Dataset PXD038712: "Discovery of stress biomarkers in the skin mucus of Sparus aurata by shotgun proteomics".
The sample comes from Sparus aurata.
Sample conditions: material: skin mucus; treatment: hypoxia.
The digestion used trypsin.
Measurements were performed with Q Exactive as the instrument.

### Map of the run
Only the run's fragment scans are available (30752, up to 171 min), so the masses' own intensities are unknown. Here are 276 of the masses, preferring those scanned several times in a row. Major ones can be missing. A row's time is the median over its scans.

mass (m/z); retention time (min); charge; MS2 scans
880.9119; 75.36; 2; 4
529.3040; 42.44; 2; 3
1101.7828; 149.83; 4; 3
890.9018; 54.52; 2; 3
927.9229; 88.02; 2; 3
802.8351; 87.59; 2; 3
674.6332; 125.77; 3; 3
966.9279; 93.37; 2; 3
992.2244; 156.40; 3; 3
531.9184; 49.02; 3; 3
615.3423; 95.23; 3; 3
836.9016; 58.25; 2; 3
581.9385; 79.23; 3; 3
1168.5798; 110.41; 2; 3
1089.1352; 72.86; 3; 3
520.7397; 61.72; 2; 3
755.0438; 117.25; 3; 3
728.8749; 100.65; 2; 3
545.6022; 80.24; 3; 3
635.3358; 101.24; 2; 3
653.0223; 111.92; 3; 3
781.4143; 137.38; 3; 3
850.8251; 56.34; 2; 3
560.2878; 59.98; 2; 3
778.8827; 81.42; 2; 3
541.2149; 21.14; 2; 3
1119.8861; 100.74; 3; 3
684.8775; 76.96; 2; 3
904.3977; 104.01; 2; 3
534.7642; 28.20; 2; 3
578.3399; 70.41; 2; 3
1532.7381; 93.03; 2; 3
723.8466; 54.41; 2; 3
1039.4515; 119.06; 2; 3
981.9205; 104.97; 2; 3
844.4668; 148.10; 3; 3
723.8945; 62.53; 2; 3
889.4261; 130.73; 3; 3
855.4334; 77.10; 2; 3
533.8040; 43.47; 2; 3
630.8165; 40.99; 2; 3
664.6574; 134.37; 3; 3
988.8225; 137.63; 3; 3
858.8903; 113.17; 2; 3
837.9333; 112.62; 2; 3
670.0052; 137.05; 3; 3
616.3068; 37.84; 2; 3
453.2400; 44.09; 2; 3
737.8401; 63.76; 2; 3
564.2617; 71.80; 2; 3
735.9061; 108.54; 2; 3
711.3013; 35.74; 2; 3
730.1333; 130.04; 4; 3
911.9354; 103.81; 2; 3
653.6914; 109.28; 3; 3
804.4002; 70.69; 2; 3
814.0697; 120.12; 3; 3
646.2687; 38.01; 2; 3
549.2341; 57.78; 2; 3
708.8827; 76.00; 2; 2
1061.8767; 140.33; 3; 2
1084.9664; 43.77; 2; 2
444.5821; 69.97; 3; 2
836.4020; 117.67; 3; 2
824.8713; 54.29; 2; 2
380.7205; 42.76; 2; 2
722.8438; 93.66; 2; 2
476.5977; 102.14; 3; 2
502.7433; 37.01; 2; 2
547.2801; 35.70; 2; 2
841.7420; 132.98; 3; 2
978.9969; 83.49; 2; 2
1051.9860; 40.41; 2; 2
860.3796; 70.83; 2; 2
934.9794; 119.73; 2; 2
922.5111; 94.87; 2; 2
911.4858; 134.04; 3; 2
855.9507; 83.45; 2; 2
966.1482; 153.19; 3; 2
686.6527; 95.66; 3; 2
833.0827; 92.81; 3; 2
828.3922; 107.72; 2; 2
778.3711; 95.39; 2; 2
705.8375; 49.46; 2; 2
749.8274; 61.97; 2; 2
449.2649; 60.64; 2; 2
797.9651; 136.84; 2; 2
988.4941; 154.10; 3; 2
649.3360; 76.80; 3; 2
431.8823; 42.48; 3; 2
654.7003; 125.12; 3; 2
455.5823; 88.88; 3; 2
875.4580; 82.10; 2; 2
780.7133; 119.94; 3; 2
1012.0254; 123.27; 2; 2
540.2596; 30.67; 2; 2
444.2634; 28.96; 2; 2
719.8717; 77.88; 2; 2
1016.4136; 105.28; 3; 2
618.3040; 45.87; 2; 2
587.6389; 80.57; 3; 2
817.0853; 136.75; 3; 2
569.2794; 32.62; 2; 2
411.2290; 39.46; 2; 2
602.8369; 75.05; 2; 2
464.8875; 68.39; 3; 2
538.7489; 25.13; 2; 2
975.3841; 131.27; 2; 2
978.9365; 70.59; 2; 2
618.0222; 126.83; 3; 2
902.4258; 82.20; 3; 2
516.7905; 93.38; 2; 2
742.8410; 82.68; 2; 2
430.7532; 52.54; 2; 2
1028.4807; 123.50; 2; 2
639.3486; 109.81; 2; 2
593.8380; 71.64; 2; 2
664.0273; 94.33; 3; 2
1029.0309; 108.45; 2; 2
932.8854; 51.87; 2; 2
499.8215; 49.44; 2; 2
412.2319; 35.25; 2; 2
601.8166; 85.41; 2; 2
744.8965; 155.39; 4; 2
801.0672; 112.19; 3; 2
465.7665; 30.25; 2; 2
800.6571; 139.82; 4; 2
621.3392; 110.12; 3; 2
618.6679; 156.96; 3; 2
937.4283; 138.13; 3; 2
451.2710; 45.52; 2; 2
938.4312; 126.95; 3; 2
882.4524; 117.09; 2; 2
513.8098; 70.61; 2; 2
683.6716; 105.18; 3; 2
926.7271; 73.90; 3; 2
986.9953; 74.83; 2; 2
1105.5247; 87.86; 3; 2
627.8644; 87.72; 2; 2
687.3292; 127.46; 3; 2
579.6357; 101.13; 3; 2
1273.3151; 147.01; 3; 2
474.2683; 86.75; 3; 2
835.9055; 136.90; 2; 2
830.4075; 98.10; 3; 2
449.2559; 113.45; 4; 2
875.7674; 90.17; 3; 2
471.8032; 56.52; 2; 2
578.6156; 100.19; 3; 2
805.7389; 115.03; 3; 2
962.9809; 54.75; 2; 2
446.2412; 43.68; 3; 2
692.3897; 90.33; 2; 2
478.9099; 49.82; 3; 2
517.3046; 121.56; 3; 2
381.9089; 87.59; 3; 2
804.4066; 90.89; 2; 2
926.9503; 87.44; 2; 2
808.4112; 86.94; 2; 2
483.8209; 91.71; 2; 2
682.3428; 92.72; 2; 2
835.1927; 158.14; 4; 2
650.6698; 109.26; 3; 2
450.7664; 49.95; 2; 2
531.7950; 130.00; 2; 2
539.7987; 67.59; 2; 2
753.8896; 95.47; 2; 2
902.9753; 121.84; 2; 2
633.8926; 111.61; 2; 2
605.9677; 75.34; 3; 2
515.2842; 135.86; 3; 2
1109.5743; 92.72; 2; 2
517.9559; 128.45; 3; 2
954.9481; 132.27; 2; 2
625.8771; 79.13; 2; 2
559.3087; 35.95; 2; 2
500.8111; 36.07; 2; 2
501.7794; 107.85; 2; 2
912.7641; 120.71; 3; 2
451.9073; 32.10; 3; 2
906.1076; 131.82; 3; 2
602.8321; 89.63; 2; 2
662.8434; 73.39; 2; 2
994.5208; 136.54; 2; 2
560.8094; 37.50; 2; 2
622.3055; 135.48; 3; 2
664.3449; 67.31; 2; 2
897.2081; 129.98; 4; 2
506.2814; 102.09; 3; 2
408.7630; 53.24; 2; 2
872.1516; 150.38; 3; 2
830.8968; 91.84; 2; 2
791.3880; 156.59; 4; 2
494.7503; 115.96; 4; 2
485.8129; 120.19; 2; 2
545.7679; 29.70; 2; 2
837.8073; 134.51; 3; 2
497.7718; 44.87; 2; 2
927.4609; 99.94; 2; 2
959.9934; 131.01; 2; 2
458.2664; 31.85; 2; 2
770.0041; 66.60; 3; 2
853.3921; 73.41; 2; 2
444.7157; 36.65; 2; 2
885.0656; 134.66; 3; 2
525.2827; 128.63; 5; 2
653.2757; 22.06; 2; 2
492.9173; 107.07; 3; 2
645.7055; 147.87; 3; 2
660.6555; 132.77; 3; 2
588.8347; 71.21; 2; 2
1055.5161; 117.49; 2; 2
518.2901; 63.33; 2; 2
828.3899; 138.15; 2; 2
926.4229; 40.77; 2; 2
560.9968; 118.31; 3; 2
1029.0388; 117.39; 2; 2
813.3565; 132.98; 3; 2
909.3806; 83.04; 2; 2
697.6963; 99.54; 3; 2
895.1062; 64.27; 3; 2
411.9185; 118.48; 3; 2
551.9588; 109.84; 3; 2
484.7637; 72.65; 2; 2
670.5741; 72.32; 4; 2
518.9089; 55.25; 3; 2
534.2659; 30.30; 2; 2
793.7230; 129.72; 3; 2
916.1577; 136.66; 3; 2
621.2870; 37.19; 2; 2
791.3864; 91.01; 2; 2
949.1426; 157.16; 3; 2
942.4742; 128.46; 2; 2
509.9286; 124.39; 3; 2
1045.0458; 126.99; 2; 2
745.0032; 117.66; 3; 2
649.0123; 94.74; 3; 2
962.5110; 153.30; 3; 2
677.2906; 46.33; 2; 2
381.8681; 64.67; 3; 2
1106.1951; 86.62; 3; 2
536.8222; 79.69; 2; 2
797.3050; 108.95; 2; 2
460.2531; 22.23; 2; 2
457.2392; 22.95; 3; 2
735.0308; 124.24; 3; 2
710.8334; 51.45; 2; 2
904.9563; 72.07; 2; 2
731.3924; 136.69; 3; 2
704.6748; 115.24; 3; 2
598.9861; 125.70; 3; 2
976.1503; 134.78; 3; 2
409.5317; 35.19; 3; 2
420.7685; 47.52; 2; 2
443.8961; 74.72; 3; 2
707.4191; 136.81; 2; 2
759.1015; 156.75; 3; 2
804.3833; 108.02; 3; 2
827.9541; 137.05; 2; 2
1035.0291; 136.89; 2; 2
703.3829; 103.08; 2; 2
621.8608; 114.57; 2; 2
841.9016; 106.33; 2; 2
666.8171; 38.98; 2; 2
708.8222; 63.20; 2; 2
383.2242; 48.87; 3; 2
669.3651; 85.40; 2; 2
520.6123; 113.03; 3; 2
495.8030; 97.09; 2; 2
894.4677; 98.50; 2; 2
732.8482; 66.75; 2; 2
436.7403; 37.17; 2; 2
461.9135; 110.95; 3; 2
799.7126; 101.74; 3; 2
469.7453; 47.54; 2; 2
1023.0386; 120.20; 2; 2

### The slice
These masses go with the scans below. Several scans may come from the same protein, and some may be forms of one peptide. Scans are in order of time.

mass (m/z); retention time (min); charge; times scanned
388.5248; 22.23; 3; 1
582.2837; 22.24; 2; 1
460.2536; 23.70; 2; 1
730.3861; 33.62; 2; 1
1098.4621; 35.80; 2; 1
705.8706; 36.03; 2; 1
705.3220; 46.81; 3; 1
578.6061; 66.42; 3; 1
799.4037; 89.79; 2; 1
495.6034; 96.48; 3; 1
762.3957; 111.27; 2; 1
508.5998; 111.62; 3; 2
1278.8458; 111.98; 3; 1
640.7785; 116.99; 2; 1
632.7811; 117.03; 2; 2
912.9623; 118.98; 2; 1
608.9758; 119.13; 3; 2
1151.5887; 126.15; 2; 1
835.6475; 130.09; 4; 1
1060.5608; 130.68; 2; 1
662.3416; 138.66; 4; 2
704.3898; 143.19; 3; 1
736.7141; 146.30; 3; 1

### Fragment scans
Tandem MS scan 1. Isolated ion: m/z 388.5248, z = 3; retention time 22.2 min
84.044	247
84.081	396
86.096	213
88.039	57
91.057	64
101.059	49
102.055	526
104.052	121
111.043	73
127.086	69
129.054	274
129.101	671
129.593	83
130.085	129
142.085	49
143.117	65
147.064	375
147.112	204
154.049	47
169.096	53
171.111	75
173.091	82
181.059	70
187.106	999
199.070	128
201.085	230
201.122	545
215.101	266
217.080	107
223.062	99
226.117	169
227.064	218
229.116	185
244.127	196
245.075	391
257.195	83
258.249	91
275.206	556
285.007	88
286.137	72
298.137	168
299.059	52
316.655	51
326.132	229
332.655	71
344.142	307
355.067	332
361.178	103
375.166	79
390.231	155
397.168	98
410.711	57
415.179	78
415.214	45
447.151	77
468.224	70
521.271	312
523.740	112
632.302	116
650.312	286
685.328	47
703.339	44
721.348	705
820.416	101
Peak annotations: 147.11 y1 | 275.21 y2 | 390.23 y3 | 521.27 y4 | 650.31 y5 | 721.35 y6 | 361.18 y6 2+ | 820.42 y7 | 410.71 y7 2+ | 468.22 y8 2+ | 229.12 b2 | 344.14 b3 | 129.10 y1-H2O | 130.09 y1-NH3 | 257.20 y2-H2O | 129.59 y2-NH3 2+ | 187.11 y3-NH3 2+ | 632.30 y5-H2O | 316.66 y5-H2O 2+ | 703.34 y6-H2O | 523.74 y9-H2O 2+ | 326.13 b3-H2O | 201.12 a2 | 143.12 int(VA-CO) | 171.11 int(VA) | 173.09 int(AE-CO) | 201.09 int(AE) | 215.10 int(DV) | 217.08 int(ED-CO) | 227.06 int(ED-H2O) | 244.13 int(DK) | 245.08 int(ED) | 286.14 int(DVA) | 375.17 int(MDK) | 415.18 int(EDVA) | 447.15 int(AEMD) | 84.04 imm. E-H2O | 84.08 imm. K-NH3 | 88.04 imm. D | 102.06 imm. E | 104.05 imm. M
Peptide call: VEDVAEMDKK (firm)

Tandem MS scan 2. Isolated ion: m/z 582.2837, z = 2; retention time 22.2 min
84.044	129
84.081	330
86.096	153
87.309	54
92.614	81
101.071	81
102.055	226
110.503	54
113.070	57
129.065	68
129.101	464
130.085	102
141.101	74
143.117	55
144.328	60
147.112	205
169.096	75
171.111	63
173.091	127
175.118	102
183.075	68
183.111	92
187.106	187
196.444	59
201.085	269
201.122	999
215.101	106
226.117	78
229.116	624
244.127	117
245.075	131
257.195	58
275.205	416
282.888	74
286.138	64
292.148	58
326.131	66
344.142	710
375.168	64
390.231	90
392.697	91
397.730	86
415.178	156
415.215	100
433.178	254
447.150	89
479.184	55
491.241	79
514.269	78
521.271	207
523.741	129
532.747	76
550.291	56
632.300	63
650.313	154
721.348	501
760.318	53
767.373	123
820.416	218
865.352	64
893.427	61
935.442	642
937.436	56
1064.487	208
The same neutral mass as scan 1, at another charge and at about the same time. Recurring here: scan 1's b3, y1, y2, y3, y4, y5, y6 and y7.
Peak annotations: 147.11 y1 | 275.21 y2 | 390.23 y3 | 521.27 y4 | 650.31 y5 | 721.35 y6 | 820.42 y7 | 935.44 y8 | 1064.49 y9 | 532.75 y9 2+ | 229.12 b2 | 344.14 b3 | 129.10 y1-H2O | 130.09 y1-NH3 | 257.20 y2-H2O | 632.30 y5-H2O | 523.74 y9-H2O 2+ | 326.13 b3-H2O | 201.12 a2 | 143.12 int(VA-CO) | 171.11 int(VA) | 173.09 int(AE-CO) | 183.08 int(AE-H2O) | 187.11 int(DV-CO) | 201.09 int(AE) | 215.10 int(DV) | 244.13 int(DK) | 245.08 int(ED) | 286.14 int(DVA) | 375.17 int(MDK) | 415.18 int(EDVA) | 447.15 int(AEMD) | 84.04 imm. E-H2O | 84.08 imm. K-NH3 | 102.06 imm. E
Peptide call: VEDVAEMDKK (firm)

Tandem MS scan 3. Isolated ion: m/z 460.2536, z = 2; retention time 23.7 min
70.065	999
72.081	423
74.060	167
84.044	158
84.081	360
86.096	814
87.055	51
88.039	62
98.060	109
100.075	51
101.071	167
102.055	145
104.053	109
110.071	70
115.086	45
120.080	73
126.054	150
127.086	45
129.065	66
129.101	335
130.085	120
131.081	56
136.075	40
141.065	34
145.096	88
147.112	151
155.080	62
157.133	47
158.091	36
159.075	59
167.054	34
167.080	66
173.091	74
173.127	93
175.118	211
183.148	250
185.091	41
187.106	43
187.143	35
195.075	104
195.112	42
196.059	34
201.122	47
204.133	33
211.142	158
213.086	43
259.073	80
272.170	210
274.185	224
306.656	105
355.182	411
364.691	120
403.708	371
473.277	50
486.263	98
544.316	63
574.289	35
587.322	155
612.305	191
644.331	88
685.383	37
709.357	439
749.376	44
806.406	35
Peak annotations: 175.12 y1 | 272.17 y2 | 612.31 y5 | 306.66 y5 2+ | 709.36 y6 | 355.18 y6 2+ | 806.41 y7 | 403.71 y7 2+ | 211.14 b2 | 158.09 y1-NH3 | 183.15 a2 | 195.11 int(PP) | 70.07 imm. P | 84.04 imm. E-H2O | 86.10 imm. L/I | 87.06 imm. N | 102.06 imm. E
Peptide call: IPPPNEPR (good)

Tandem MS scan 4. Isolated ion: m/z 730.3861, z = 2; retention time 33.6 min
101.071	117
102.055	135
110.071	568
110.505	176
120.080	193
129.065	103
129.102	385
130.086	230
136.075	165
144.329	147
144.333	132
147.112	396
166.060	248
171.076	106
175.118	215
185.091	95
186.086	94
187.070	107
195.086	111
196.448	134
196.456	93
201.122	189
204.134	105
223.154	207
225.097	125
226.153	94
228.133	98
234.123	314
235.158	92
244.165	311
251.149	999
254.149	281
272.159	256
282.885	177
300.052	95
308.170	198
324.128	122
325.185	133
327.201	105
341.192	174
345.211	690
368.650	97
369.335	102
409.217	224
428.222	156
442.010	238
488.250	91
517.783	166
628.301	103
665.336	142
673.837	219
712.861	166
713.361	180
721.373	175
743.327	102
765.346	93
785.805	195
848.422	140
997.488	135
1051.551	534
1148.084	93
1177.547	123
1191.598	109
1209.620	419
Peak annotations: 147.11 y1 | 204.13 y2 | 341.19 y3 | 428.22 y4 | 628.30 y6 | 1051.55 y10 | 1209.62 y12 | 673.84 y13 2+ | 251.15 b2 | 308.17 b3 | 409.22 b4 | 129.10 y1-H2O | 130.09 y1-NH3 | 1191.60 y12-H2O | 665.34 y13-NH3 2+ | 223.15 a2 | 721.37 p-H2O 2+ | 325.19 int(PIN) | 327.20 int(INV) | 102.06 imm. E | 110.07 imm. H
Peptide call: LHGTPINVEASHGK (firm)

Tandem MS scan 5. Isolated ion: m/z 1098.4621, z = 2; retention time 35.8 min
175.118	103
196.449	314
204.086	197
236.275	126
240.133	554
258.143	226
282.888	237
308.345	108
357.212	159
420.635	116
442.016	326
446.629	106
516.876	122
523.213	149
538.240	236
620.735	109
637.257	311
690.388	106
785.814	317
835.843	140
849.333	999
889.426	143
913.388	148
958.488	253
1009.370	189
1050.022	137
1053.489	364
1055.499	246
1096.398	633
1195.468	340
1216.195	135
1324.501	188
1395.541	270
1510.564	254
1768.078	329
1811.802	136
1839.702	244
Peak annotations: 523.21 y4 | 637.26 y5 | 849.33 y7 | 1009.37 y8 | 1096.40 y9 | 1195.47 y10 | 1324.50 y11 | 1395.54 y12 | 1510.56 y13 | 1839.70 y16 | 258.14 b3 | 357.21 b4 | 240.13 b3-H2O
Peptide call: GTVVNSQDAEVSC[+57.0215]PDNC[+57.0215]ESK (firm)

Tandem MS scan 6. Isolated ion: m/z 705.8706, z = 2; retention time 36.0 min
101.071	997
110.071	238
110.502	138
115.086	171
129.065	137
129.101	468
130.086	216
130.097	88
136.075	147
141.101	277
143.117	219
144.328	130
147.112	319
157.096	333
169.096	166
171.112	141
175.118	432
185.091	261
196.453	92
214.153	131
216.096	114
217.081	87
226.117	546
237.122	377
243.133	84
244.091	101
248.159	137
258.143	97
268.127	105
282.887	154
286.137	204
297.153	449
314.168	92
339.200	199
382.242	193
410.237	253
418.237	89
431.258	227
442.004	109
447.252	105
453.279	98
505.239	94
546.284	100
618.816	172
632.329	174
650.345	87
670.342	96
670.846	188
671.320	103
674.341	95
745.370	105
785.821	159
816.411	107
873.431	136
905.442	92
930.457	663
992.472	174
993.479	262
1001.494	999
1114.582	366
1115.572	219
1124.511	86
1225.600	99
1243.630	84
Peak annotations: 147.11 y1 | 431.26 y5 | 546.28 y6 | 674.34 y7 | 745.37 y8 | 816.41 y9 | 873.43 y10 | 930.46 y11 | 1001.49 y12 | 1114.58 y13 | 670.34 y15 2+ | 169.10 b2 | 297.15 b3 | 410.24 b4 | 129.10 y1-H2O | 130.09 y1-NH3 | 1225.60 y14-NH3 | 141.10 a2 | 382.24 a4 | 339.20 int(PQI) | 101.07 imm. Q
Peptide call: APQIAGGAAQDGGGIK (firm)

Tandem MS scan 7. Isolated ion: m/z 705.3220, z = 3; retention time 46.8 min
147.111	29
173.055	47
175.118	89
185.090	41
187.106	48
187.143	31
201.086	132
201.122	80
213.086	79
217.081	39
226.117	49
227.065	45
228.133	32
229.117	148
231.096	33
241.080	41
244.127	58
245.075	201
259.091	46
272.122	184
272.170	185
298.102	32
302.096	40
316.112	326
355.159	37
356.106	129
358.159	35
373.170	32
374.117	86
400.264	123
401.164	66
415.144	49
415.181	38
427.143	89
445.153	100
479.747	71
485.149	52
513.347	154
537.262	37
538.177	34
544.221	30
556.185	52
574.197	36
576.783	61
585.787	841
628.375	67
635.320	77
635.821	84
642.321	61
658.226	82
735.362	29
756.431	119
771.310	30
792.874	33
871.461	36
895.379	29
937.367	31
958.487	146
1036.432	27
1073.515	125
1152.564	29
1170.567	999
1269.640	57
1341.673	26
Peak annotations: 175.12 y1 | 272.17 y2 | 400.26 y3 | 513.35 y4 | 628.38 y5 | 756.43 y6 | 871.46 y7 | 958.49 y8 | 479.75 y8 2+ | 1073.52 y9 | 537.26 y9 2+ | 1170.57 y10 | 585.79 y10 2+ | 1269.64 y11 | 635.32 y11 2+ | 735.36 y13 2+ | 792.87 y14 2+ | 173.06 b2 | 272.12 b3 | 401.16 b4 | 1152.56 y10-H2O | 576.78 y10-H2O 2+ | 244.13 a3 | 373.17 a4 | 185.09 int(PD-CO) | 201.09 int(EA) | 201.12 int(VE-CO) | 213.09 int(PD) | 217.08 int(ED-CO) | 227.07 int(ED-H2O) | 229.12 int(VE) | 231.10 int(EE-CO) | 241.08 int(EE-H2O) | 245.08 int(ED) | 259.09 int(EE) | 298.10 int(DEA-H2O) | 316.11 int(DEA) | 356.11 int(EED-H2O) | 358.16 int(VEE) | 374.12 int(EED) | 415.14 int(PDSD) | 415.18 int(DEAV) | 445.15 int(EDEA) | 658.23 int(PDSDQD) | 635.82 y11 2+ iso1
Peptide call: GDVEEDEAVPDSDQDIKPR (firm)

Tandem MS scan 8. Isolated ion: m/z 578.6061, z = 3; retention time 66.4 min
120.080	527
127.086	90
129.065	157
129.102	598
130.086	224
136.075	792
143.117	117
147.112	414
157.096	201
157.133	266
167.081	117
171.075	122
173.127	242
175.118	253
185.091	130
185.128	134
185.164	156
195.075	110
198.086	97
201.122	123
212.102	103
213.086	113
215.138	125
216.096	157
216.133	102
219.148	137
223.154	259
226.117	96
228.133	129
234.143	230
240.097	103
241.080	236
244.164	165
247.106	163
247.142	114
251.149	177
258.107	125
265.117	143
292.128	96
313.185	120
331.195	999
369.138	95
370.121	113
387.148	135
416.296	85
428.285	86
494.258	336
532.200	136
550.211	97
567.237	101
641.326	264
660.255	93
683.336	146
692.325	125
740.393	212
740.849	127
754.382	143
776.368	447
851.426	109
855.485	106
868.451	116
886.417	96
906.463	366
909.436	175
Peak annotations: 147.11 y1 | 234.14 y2 | 331.20 y3 | 494.26 y4 | 641.33 y5 | 740.39 y6 | 868.45 y7 | 258.11 b2 | 387.15 b3 | 550.21 b4 | 129.10 y1-H2O | 130.09 y1-NH3 | 216.13 y2-H2O | 313.19 y3-H2O | 157.10 y3-H2O 2+ | 851.43 y7-NH3 | 240.10 b2-H2O | 241.08 b2-NH3 | 369.14 b3-H2O | 370.12 b3-NH3 | 532.20 b4-H2O | 660.26 b5-H2O | 167.08 int(PS-H2O) | 185.09 int(PS) | 198.09 int(SQ-H2O) | 216.10 int(SQ) | 219.15 int(VF-CO) | 228.13 int(QV) | 247.14 int(VF) | 292.13 int(YQ) | 120.08 imm. F | 136.08 imm. Y
Peptide call: QEEYQTSQVFYPSK (firm)

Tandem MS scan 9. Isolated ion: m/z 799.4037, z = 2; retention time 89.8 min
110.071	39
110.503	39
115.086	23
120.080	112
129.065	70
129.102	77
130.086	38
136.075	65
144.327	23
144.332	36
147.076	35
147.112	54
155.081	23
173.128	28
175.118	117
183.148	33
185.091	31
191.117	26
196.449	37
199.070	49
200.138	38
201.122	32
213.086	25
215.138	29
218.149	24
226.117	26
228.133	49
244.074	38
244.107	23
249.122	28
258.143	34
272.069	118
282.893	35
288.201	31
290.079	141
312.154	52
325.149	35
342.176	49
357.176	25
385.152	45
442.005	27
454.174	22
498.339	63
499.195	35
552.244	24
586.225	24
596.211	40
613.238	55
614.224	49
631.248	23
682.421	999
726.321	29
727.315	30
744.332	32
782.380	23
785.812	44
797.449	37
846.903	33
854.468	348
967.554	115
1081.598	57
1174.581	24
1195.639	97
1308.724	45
Peak annotations: 175.12 y1 | 288.20 y2 | 498.34 y4 | 682.42 y6 | 797.45 y7 | 854.47 y8 | 967.55 y9 | 1081.60 y10 | 1195.64 y11 | 1308.72 y12 | 290.08 b2 | 631.25 b5 | 744.33 b6 | 272.07 b2-H2O | 385.15 b3-H2O | 499.20 b4-H2O | 613.24 b5-H2O | 614.22 b5-NH3 | 726.32 b6-H2O | 185.09 int(PS) | 200.14 int(LN-CO) | 213.09 int(DP) | 228.13 int(LN) | 342.18 int(LNN)
Peptide call: EC[+57.0215]LNNIGDPSPLIR (firm)

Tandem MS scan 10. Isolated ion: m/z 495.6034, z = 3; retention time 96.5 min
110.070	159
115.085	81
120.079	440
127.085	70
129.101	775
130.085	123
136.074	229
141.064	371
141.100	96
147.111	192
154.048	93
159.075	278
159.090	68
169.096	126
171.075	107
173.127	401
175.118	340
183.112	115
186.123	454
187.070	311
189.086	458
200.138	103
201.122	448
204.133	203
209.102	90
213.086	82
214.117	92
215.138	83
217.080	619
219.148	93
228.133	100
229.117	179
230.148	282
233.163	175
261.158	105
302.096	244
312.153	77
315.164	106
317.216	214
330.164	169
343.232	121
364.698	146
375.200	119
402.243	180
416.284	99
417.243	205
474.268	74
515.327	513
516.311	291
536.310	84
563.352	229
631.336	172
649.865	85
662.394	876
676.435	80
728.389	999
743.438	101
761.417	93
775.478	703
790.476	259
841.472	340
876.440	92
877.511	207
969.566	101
Peak annotations: 175.12 y1 | 417.24 y3 | 516.31 y4 | 631.34 y5 | 728.39 y6 | 364.70 y6 2+ | 841.47 y7 | 969.57 y8 | 649.87 y11 2+ | 187.07 b2 | 302.10 b3 | 159.08 a2 | 312.15 int(PDV) | 330.16 int(DLT) | 343.23 int(LTK)
Peptide call: ADDLTKLPDVLER (firm)
Apparently also in the isolation window: LSNIFVIGK, 2+, precursor 495.80. Ions: 147.11 y1 | 201.12 b2 | 204.13 y2 | 315.16 b3 | 317.22 y3 | 416.28 y4 | 563.35 y5 | 676.44 y6 | 790.48 y7 | 877.51 y8

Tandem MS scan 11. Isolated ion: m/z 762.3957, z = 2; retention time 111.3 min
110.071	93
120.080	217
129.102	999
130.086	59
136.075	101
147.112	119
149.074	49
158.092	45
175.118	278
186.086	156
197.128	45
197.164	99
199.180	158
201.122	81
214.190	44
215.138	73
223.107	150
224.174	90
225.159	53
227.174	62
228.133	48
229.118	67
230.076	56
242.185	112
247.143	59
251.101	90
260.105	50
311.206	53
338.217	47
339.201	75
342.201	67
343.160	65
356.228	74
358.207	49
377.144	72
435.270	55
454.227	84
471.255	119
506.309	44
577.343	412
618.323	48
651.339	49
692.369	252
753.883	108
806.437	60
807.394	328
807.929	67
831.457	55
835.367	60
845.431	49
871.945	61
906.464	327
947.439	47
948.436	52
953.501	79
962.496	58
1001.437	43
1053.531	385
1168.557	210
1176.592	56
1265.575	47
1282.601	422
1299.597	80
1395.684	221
Peak annotations: 175.12 y1 | 435.27 y3 | 506.31 y4 | 577.34 y5 | 692.37 y6 | 807.39 y7 | 906.46 y8 | 1053.53 y9 | 1168.56 y10 | 1282.60 y11 | 1395.68 y12 | 242.19 b2 | 356.23 b3 | 471.26 b4 | 618.32 b5 | 947.44 b8 | 158.09 y1-NH3 | 1265.58 y11-NH3 | 224.17 b2-H2O | 225.16 b2-NH3 | 338.22 b3-H2O | 339.20 b3-NH3 | 454.23 b4-NH3 | 214.19 a2 | 753.88 p-NH3 2+ | 228.13 int(LN) | 230.08 int(ND) | 247.14 int(FV) | 343.16 int(LND) | 377.14 int(NDF) | 120.08 imm. F | 948.44 b8 iso1
Peptide call: KLNDFVDDAAFIR (firm)

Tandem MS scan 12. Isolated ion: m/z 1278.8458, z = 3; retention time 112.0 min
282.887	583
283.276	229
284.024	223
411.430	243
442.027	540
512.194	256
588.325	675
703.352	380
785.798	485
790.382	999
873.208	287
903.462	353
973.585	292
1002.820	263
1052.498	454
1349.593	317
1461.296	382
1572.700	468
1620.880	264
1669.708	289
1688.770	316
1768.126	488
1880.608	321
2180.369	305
Peak annotations: 588.33 y4 | 703.35 y5 | 790.38 y6 | 903.46 y7 | 1349.59 y11 | 1052.50 b10
Peptide call: TVTLQHEGGEGEEGEDIEDDDDDDDDTLSDWNLR (tentative)

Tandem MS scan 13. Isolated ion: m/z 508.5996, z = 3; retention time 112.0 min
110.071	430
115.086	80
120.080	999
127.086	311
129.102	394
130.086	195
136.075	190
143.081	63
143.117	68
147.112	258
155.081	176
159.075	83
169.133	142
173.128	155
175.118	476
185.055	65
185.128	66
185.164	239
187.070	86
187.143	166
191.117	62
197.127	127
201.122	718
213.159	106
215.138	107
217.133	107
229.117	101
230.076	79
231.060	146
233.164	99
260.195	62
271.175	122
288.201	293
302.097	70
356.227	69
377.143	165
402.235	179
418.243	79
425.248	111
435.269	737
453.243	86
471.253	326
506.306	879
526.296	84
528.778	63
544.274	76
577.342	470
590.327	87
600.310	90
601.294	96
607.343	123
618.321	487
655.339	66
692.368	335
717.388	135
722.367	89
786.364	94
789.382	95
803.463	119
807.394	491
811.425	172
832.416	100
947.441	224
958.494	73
The same neutral mass as scan 11, at another charge. Recurring here: scan 11's b5, b8, y1, y3, y4, y5, y6 and y7.
Peak annotations: 175.12 y1 | 288.20 y2 | 435.27 y3 | 506.31 y4 | 577.34 y5 | 692.37 y6 | 807.39 y7 | 356.23 b3 | 471.25 b4 | 618.32 b5 | 717.39 b6 | 832.42 b7 | 947.44 b8 | 271.18 y2-NH3 | 418.24 y3-NH3 | 789.38 y7-H2O | 453.24 b4-H2O | 600.31 b5-H2O | 601.29 b5-NH3 | 590.33 a5 | 115.09 int(AA-CO) | 143.08 int(AA) | 159.08 int(DA-CO) | 187.07 int(DA) | 230.08 int(ND) | 231.06 int(DD) | 302.10 int(DDA) | 377.14 int(NDF) | 120.08 imm. F
Peptide call: KLNDFVDDAAFIR (firm)
Apparently also in the isolation window: GPSLVVHTSVPFGVEHLEK, 4+, precursor 508.78. Ions: 147.11 y1 | 155.08 b2 | 526.30 y4 | 655.34 y5 | 811.43 y7 | 958.49 y8

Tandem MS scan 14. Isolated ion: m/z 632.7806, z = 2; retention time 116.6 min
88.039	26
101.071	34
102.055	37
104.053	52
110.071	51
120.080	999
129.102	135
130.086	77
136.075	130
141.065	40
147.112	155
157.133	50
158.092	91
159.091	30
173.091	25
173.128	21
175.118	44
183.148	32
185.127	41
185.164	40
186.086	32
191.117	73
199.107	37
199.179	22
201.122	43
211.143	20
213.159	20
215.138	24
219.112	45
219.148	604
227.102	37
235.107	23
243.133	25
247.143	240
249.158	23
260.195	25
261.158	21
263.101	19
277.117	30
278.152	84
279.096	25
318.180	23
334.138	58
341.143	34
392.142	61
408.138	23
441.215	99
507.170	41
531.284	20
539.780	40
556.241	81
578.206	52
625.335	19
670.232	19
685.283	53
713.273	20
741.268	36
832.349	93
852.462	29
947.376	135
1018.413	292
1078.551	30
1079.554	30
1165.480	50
Peak annotations: 147.11 y1 | 278.15 y2 | 441.22 y3 | 556.24 y4 | 685.28 y5 | 832.35 y6 | 947.38 y7 | 1018.41 y8 | 1165.48 y9 | 247.14 b2 | 318.18 b3 | 129.10 y1-H2O | 130.09 y1-NH3 | 334.14 y5-H2O 2+ | 219.15 a2 | 191.12 int(FA-CO) | 219.11 int(FA) | 235.11 int(DF-CO) | 263.10 int(DF) | 277.12 int(FE) | 279.10 int(DY) | 392.14 int(DFE) | 408.14 int(EDY) | 507.17 int(DFED) | 88.04 imm. D | 102.06 imm. E | 104.05 imm. M | 120.08 imm. F | 136.08 imm. Y
Peptide call: VFADFEDYMK (firm)

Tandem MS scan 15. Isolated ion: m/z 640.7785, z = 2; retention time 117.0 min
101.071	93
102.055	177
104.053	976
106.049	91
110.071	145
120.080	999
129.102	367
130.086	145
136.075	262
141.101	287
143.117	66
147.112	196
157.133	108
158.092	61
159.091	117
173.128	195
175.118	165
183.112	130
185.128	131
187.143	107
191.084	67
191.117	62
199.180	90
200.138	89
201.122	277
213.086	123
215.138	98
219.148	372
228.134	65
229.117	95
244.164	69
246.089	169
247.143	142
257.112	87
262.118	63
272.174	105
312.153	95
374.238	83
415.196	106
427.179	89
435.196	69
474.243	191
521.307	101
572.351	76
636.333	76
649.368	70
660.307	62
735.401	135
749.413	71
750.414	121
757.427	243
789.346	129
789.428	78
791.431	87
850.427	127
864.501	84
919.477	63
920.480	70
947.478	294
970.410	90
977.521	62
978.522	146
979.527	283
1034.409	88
Against scan 14, this peptide measures about 16.00 Da heavier. The peaks in common include scan 14's b2 and y1. Moved by the same mass: that scan's y8 to 1034.41.
Peak annotations: 147.11 y1 | 1034.41 y8 | 247.14 b2 | 129.10 y1-H2O | 130.09 y1-NH3 | 970.41 y8-CH4SO | 415.20 b4-H2O | 219.15 a2 | 102.06 imm. E | 104.05 imm. M | 120.08 imm. F | 136.08 imm. Y
Peptide call: VFADFEDYM[+15.9949]K (tentative)

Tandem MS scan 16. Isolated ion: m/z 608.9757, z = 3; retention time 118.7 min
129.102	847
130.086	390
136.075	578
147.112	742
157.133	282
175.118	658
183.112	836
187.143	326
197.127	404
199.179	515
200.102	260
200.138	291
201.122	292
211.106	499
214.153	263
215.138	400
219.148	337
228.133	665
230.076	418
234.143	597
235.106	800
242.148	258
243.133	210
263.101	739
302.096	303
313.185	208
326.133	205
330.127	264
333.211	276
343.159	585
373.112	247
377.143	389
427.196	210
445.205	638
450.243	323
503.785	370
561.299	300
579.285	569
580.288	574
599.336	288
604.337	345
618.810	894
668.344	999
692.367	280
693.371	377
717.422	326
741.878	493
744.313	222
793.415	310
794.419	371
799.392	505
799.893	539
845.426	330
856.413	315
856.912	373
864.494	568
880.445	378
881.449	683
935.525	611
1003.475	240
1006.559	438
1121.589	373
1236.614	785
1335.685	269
Peak annotations: 147.11 y1 | 234.14 y2 | 333.21 y3 | 604.34 y5 | 717.42 y6 | 864.49 y7 | 935.53 y8 | 1006.56 y9 | 503.79 y9 2+ | 1121.59 y10 | 561.30 y10 2+ | 1236.61 y11 | 618.81 y11 2+ | 1335.69 y12 | 668.34 y12 2+ | 741.88 y13 2+ | 799.39 y14 2+ | 856.41 y15 2+ | 228.13 b2 | 343.16 b3 | 129.10 y1-H2O | 130.09 y1-NH3 | 211.11 b2-NH3 | 326.13 b3-NH3 | 200.14 a2 | 230.08 int(ND) | 235.11 int(DF-CO) | 263.10 int(DF) | 302.10 int(DDA) | 330.13 int(VDD) | 377.14 int(NDF) | 799.89 y14 2+ iso1 | 856.91 y15 2+ iso1
Peptide call: LNDFVDDAAFIRDVSK (firm)

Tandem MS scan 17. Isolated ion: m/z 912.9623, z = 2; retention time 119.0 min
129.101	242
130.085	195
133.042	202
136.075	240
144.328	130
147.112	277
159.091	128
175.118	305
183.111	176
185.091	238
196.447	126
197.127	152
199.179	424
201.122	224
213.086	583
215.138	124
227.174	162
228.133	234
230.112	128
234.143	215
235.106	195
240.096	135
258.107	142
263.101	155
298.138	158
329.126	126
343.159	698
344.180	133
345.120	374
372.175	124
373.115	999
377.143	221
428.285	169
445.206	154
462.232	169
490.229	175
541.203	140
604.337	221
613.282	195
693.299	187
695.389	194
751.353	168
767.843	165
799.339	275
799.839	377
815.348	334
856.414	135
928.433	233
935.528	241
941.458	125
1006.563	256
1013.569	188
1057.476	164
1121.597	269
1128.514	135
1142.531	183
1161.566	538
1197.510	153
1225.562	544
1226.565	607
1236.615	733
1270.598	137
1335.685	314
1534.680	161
Same neutral mass as scan 16, at another charge and at about the same time. Shared peaks include scan 16's y2, y5, y8, y9, y10, y11, y12 and y15 2+.
Peak annotations: 147.11 y1 | 234.14 y2 | 604.34 y5 | 935.53 y8 | 1006.56 y9 | 1121.60 y10 | 1236.62 y11 | 1335.69 y12 | 856.41 y15 2+ | 228.13 b2 | 343.16 b3 | 490.23 b4 | 129.10 y1-H2O | 130.09 y1-NH3 | 462.23 a4 | 258.11 int(DAA) | 377.14 int(NDF)
Peptide call: LNDFVDDAAFIRDVSK (firm)
Apparently also in the isolation window: LIPDC[+57.0215]PAELAMM[+15.9949]YQR, 2+, precursor 912.43. Ions: 175.12 y1 | 227.17 b2 | 815.35 y6 | 928.43 y7 | 1057.48 y8 | 1128.51 y9 | 1225.56 y10

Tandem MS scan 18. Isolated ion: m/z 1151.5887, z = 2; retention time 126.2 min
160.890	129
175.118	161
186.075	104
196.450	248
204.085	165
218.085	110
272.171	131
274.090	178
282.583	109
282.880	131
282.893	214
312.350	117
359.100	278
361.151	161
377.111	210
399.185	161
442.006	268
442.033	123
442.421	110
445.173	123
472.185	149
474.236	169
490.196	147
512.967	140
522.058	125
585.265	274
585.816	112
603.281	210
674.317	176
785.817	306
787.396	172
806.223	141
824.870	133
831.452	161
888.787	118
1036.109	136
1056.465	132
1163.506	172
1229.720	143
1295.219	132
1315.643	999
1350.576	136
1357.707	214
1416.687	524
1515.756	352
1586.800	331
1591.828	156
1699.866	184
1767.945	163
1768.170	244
Peak annotations: 831.45 y8 | 1315.64 y13 | 1416.69 y14 | 1515.76 y15 | 1586.80 y16 | 1699.87 y17 | 377.11 b3 | 490.20 b4 | 603.28 b5 | 787.40 b7 | 359.10 b3-H2O | 472.19 b4-H2O | 585.27 b5-H2O | 361.15 int(SC[+57.0215]L) | 474.24 int(SC[+57.0215]LI)
Peptide call: ESC[+57.0215]LILAVTPANSDLANSDALK (good)

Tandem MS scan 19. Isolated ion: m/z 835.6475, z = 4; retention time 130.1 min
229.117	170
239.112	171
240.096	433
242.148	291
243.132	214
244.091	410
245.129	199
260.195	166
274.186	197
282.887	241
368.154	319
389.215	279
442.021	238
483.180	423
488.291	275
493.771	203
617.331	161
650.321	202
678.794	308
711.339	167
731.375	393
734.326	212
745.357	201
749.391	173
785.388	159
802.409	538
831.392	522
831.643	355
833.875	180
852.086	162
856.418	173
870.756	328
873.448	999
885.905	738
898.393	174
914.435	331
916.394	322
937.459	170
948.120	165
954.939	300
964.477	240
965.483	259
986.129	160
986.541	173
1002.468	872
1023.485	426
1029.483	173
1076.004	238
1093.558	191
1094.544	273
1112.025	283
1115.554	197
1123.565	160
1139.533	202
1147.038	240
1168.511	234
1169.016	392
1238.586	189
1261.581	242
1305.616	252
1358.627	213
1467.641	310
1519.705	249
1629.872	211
Peak annotations: 488.29 y4 | 617.33 y5 | 731.38 y6 | 802.41 y7 | 873.45 y8 | 986.54 y9 | 493.77 y9 2+ | 1261.58 y11 | 833.88 y14 2+ | 898.39 y15 2+ | 954.94 y16 2+ | 1076.00 y18 2+ | 1147.04 y20 2+ | 1305.62 y23 2+ | 870.76 y23 3+ | 914.44 y24 3+ | 785.39 y7-NH3 | 856.42 y8-NH3 | 239.11 b2-H2O | 240.10 b2-NH3 | 368.15 b3-NH3 | 483.18 b4-NH3 | 916.39 b8-H2O | 1029.48 b9-H2O | 1168.51 b20-H2O 2+ | 1169.02 b20-NH3 2+ | 831.39 p-NH3 4+ | 229.12 int(DI) | 243.13 int(IE) | 244.09 int(QD) | 389.22 int(GFLA) | 831.64 p-NH3 4+ iso1
Peptide call: QQQDVMGFLAANKIEFEEC[+57.0215]DIAANEANRK (firm)

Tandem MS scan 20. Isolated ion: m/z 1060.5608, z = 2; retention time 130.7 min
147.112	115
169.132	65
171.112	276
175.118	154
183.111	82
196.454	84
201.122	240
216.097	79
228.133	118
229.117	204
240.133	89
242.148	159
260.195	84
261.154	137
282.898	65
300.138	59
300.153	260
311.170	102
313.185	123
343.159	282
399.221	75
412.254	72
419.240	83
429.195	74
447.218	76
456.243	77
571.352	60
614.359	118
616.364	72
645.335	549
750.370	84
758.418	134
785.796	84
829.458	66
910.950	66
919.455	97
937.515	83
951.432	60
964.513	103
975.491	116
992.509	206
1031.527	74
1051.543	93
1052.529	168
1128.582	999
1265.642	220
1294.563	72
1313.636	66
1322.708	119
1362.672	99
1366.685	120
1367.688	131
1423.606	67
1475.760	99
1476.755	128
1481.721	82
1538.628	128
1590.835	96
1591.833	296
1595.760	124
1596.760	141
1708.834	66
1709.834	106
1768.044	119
Peak annotations: 175.12 y1 | 419.24 y3 | 645.34 y5 | 758.42 y6 | 829.46 y7 | 1031.53 y9 | 1128.58 y10 | 1265.64 y11 | 1366.69 y12 | 1481.72 y13 | 1595.76 y14 | 1708.83 y15 | 975.49 y17 2+ | 171.11 b2 | 412.25 b4 | 992.51 b9 | 1362.67 b13 | 1475.76 b14 | 964.51 a9 | 1051.54 p-H2O 2+ | 228.13 int(LN) | 242.15 int(IQ) | 300.14 int(PAM) | 313.19 int(AIQ) | 343.16 int(LND) | 1367.69 y12 iso1 | 1476.76 b14 iso1 | 1596.76 y14 iso1 | 1709.83 y15 iso1
Peptide call: VAIQLNDTHPAMAIPELMR (good)

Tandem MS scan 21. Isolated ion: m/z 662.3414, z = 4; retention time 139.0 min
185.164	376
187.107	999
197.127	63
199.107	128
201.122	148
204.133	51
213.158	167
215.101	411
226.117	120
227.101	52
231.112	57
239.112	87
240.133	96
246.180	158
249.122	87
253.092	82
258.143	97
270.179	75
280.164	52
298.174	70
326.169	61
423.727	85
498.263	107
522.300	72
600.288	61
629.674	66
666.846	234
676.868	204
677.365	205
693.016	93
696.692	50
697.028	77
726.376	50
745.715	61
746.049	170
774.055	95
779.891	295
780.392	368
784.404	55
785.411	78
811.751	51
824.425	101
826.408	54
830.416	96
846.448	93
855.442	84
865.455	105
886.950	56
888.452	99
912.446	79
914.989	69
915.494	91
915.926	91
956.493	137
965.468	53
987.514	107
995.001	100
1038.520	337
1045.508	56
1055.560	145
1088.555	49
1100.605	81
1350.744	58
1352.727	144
Peak annotations: 246.18 y2 | 498.26 y4 | 888.45 y7 | 987.51 y8 | 1100.61 y9 | 1350.74 y11 | 865.46 y14 2+ | 914.99 y15 2+ | 995.00 y16 2+ | 1038.52 y17 2+ | 215.10 b2 | 830.42 b15 2+ | 187.11 a2 | 240.13 int(LGS-H2O) | 258.14 int(LGS) | 270.18 int(VLG) | 915.49 y15 2+ iso1
Peptide call: DVLGSVSC[+57.0215]VNQHHLLVNYLHDVK (firm)

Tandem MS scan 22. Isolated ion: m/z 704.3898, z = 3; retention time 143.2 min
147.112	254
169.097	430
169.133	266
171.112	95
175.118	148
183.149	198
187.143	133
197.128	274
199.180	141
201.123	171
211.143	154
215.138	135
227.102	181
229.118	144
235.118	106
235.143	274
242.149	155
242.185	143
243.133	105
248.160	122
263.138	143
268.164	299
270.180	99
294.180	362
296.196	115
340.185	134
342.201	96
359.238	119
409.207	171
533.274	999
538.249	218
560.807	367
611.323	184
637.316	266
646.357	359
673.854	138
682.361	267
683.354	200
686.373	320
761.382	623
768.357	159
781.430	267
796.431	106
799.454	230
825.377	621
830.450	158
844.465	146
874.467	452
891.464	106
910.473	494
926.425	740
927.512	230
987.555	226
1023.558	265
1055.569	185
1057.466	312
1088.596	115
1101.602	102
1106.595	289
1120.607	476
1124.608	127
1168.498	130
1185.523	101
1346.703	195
Peak annotations: 147.11 y1 | 248.16 y2 | 533.27 y5 | 646.36 y6 | 761.38 y7 | 874.47 y8 | 987.56 y9 | 1088.60 y10 | 263.14 b2 | 683.35 b6 | 796.43 b7 | 910.47 b8 | 1023.56 b9 | 1124.61 b10 | 1106.60 b10-H2O | 781.43 b14-NH3 2+ | 235.14 a2 | 268.16 int(LPG) | 342.20 int(LID)
Peptide call: VYSPHVLNLTLIDLPGMTK (firm)
Apparently also in the isolation window: LKLESDLQQMTGMVEDFK, 3+, precursor 704.68. Ions: 242.19 b2 | 294.18 y2 | 409.21 y3 | 538.25 y4 | 637.32 y5 | 686.37 b6 | 768.36 y6 | 799.45 b7 | 825.38 y7 | 926.43 y8 | 927.51 b8 | 1055.57 b9 | 1057.47 y9 | 1185.52 y10

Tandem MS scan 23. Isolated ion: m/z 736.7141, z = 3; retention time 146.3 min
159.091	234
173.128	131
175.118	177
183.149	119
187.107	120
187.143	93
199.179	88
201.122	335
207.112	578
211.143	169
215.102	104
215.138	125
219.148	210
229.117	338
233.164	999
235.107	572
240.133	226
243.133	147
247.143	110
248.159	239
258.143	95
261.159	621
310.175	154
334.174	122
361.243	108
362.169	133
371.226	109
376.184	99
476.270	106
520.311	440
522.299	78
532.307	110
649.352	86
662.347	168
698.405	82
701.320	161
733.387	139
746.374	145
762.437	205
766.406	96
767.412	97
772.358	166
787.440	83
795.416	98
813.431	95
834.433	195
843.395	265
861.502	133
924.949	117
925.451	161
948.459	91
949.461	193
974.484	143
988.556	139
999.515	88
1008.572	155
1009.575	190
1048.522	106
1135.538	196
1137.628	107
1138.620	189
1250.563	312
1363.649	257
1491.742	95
Peak annotations: 248.16 y2 | 361.24 y3 | 476.27 y4 | 662.35 y5 | 733.39 y6 | 834.43 y7 | 949.46 y8 | 1135.54 y9 | 1250.56 y10 | 1363.65 y11 | 1491.74 y12 | 746.37 y12 2+ | 924.95 y15 2+ | 974.48 y16 2+ | 261.16 b2 | 233.16 a2 | 362.17 int(FVD) | 371.23 int(IEK) | 159.09 imm. W | 925.45 y15 2+ iso1
Peptide call: IFVDIEKLDWDTAWDLTK (firm)

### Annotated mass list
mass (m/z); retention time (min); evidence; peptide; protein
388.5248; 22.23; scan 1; VEDVAEMDKK; PYGL
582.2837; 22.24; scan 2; VEDVAEMDKK; PYGL
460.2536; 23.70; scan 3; IPPPNEPR; PYGL
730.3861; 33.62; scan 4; LHGTPINVEASHGK; RNA binding motif protein 4.3 (A0A671XU97)
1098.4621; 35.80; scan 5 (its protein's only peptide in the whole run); GTVVNSQDAEVSC[+57.0215]PDNC[+57.0215]ESK; rbck1 (rests on one peptide)
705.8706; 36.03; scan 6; APQIAGGAAQDGGGIK; RNA helicase (A0A671Z2Y9)
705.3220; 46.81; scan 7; GDVEEDEAVPDSDQDIKPR; Transportin 2 (A0A671WT06)
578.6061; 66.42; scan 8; QEEYQTSQVFYPSK; Prolyl endopeptidase (A0A671VWZ2)
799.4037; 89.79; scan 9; EC[+57.0215]LNNIGDPSPLIR; Transportin 2 (A0A671WT06)
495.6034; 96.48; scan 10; ADDLTKLPDVLER; Prolyl endopeptidase (A0A671VWZ2)
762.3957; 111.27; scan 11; KLNDFVDDAAFIR; PYGL
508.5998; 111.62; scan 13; KLNDFVDDAAFIR; PYGL
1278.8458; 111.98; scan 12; TVTLQHEGGEGEEGEDIEDDDDDDDDTLSDWNLR (uncertain); Transportin 2 (A0A671WT06), if the peptide is right
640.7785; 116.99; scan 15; VFADFEDYM[+15.9949]K (uncertain); PYGL, if the peptide is right
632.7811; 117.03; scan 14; VFADFEDYMK; PYGL
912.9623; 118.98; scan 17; LNDFVDDAAFIRDVSK; PYGL
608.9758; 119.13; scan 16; LNDFVDDAAFIRDVSK; PYGL
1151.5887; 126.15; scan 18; ESC[+57.0215]LILAVTPANSDLANSDALK; DNM2
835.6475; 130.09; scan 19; QQQDVMGFLAANKIEFEEC[+57.0215]DIAANEANRK; SH3BGRL
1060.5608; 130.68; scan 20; VAIQLNDTHPAMAIPELMR; PYGL
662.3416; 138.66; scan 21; DVLGSVSC[+57.0215]VNQHHLLVNYLHDVK; Prolyl endopeptidase (A0A671VWZ2)
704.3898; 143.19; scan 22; VYSPHVLNLTLIDLPGMTK; DNM2
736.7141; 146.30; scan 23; IFVDIEKLDWDTAWDLTK; PYGL

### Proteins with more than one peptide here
- Scans 1, 2, 3, 11, 13, 14, 16, 17, 20 and 23: 7 peptides of Alpha-1,4 glucan phosphorylase (PYGL, A0A671WEA0). These scans cover residues 332-368, 519-535, 714-723, 772-781 and 833-840 of its 853 residues. Scan 15 may belong here too.
- Scans 7 and 9: 2 peptides of Transportin 2 (LOC115575248, A0A671WT06). These scans cover residues 92-105 and 318-336 of its 904 residues. Scan 12 may belong here too.
- Scans 8, 10 and 21: 3 peptides of Prolyl endopeptidase (LOC115579481, A0A671VWZ2). These scans cover residues 158-170, 336-358 and 432-445 of its 710 residues.
- Scans 18 and 22: 2 peptides of Dynamin-2 (DNM2, A0A671YUL6). These scans cover residues 124-142 and 167-188 of its 889 residues.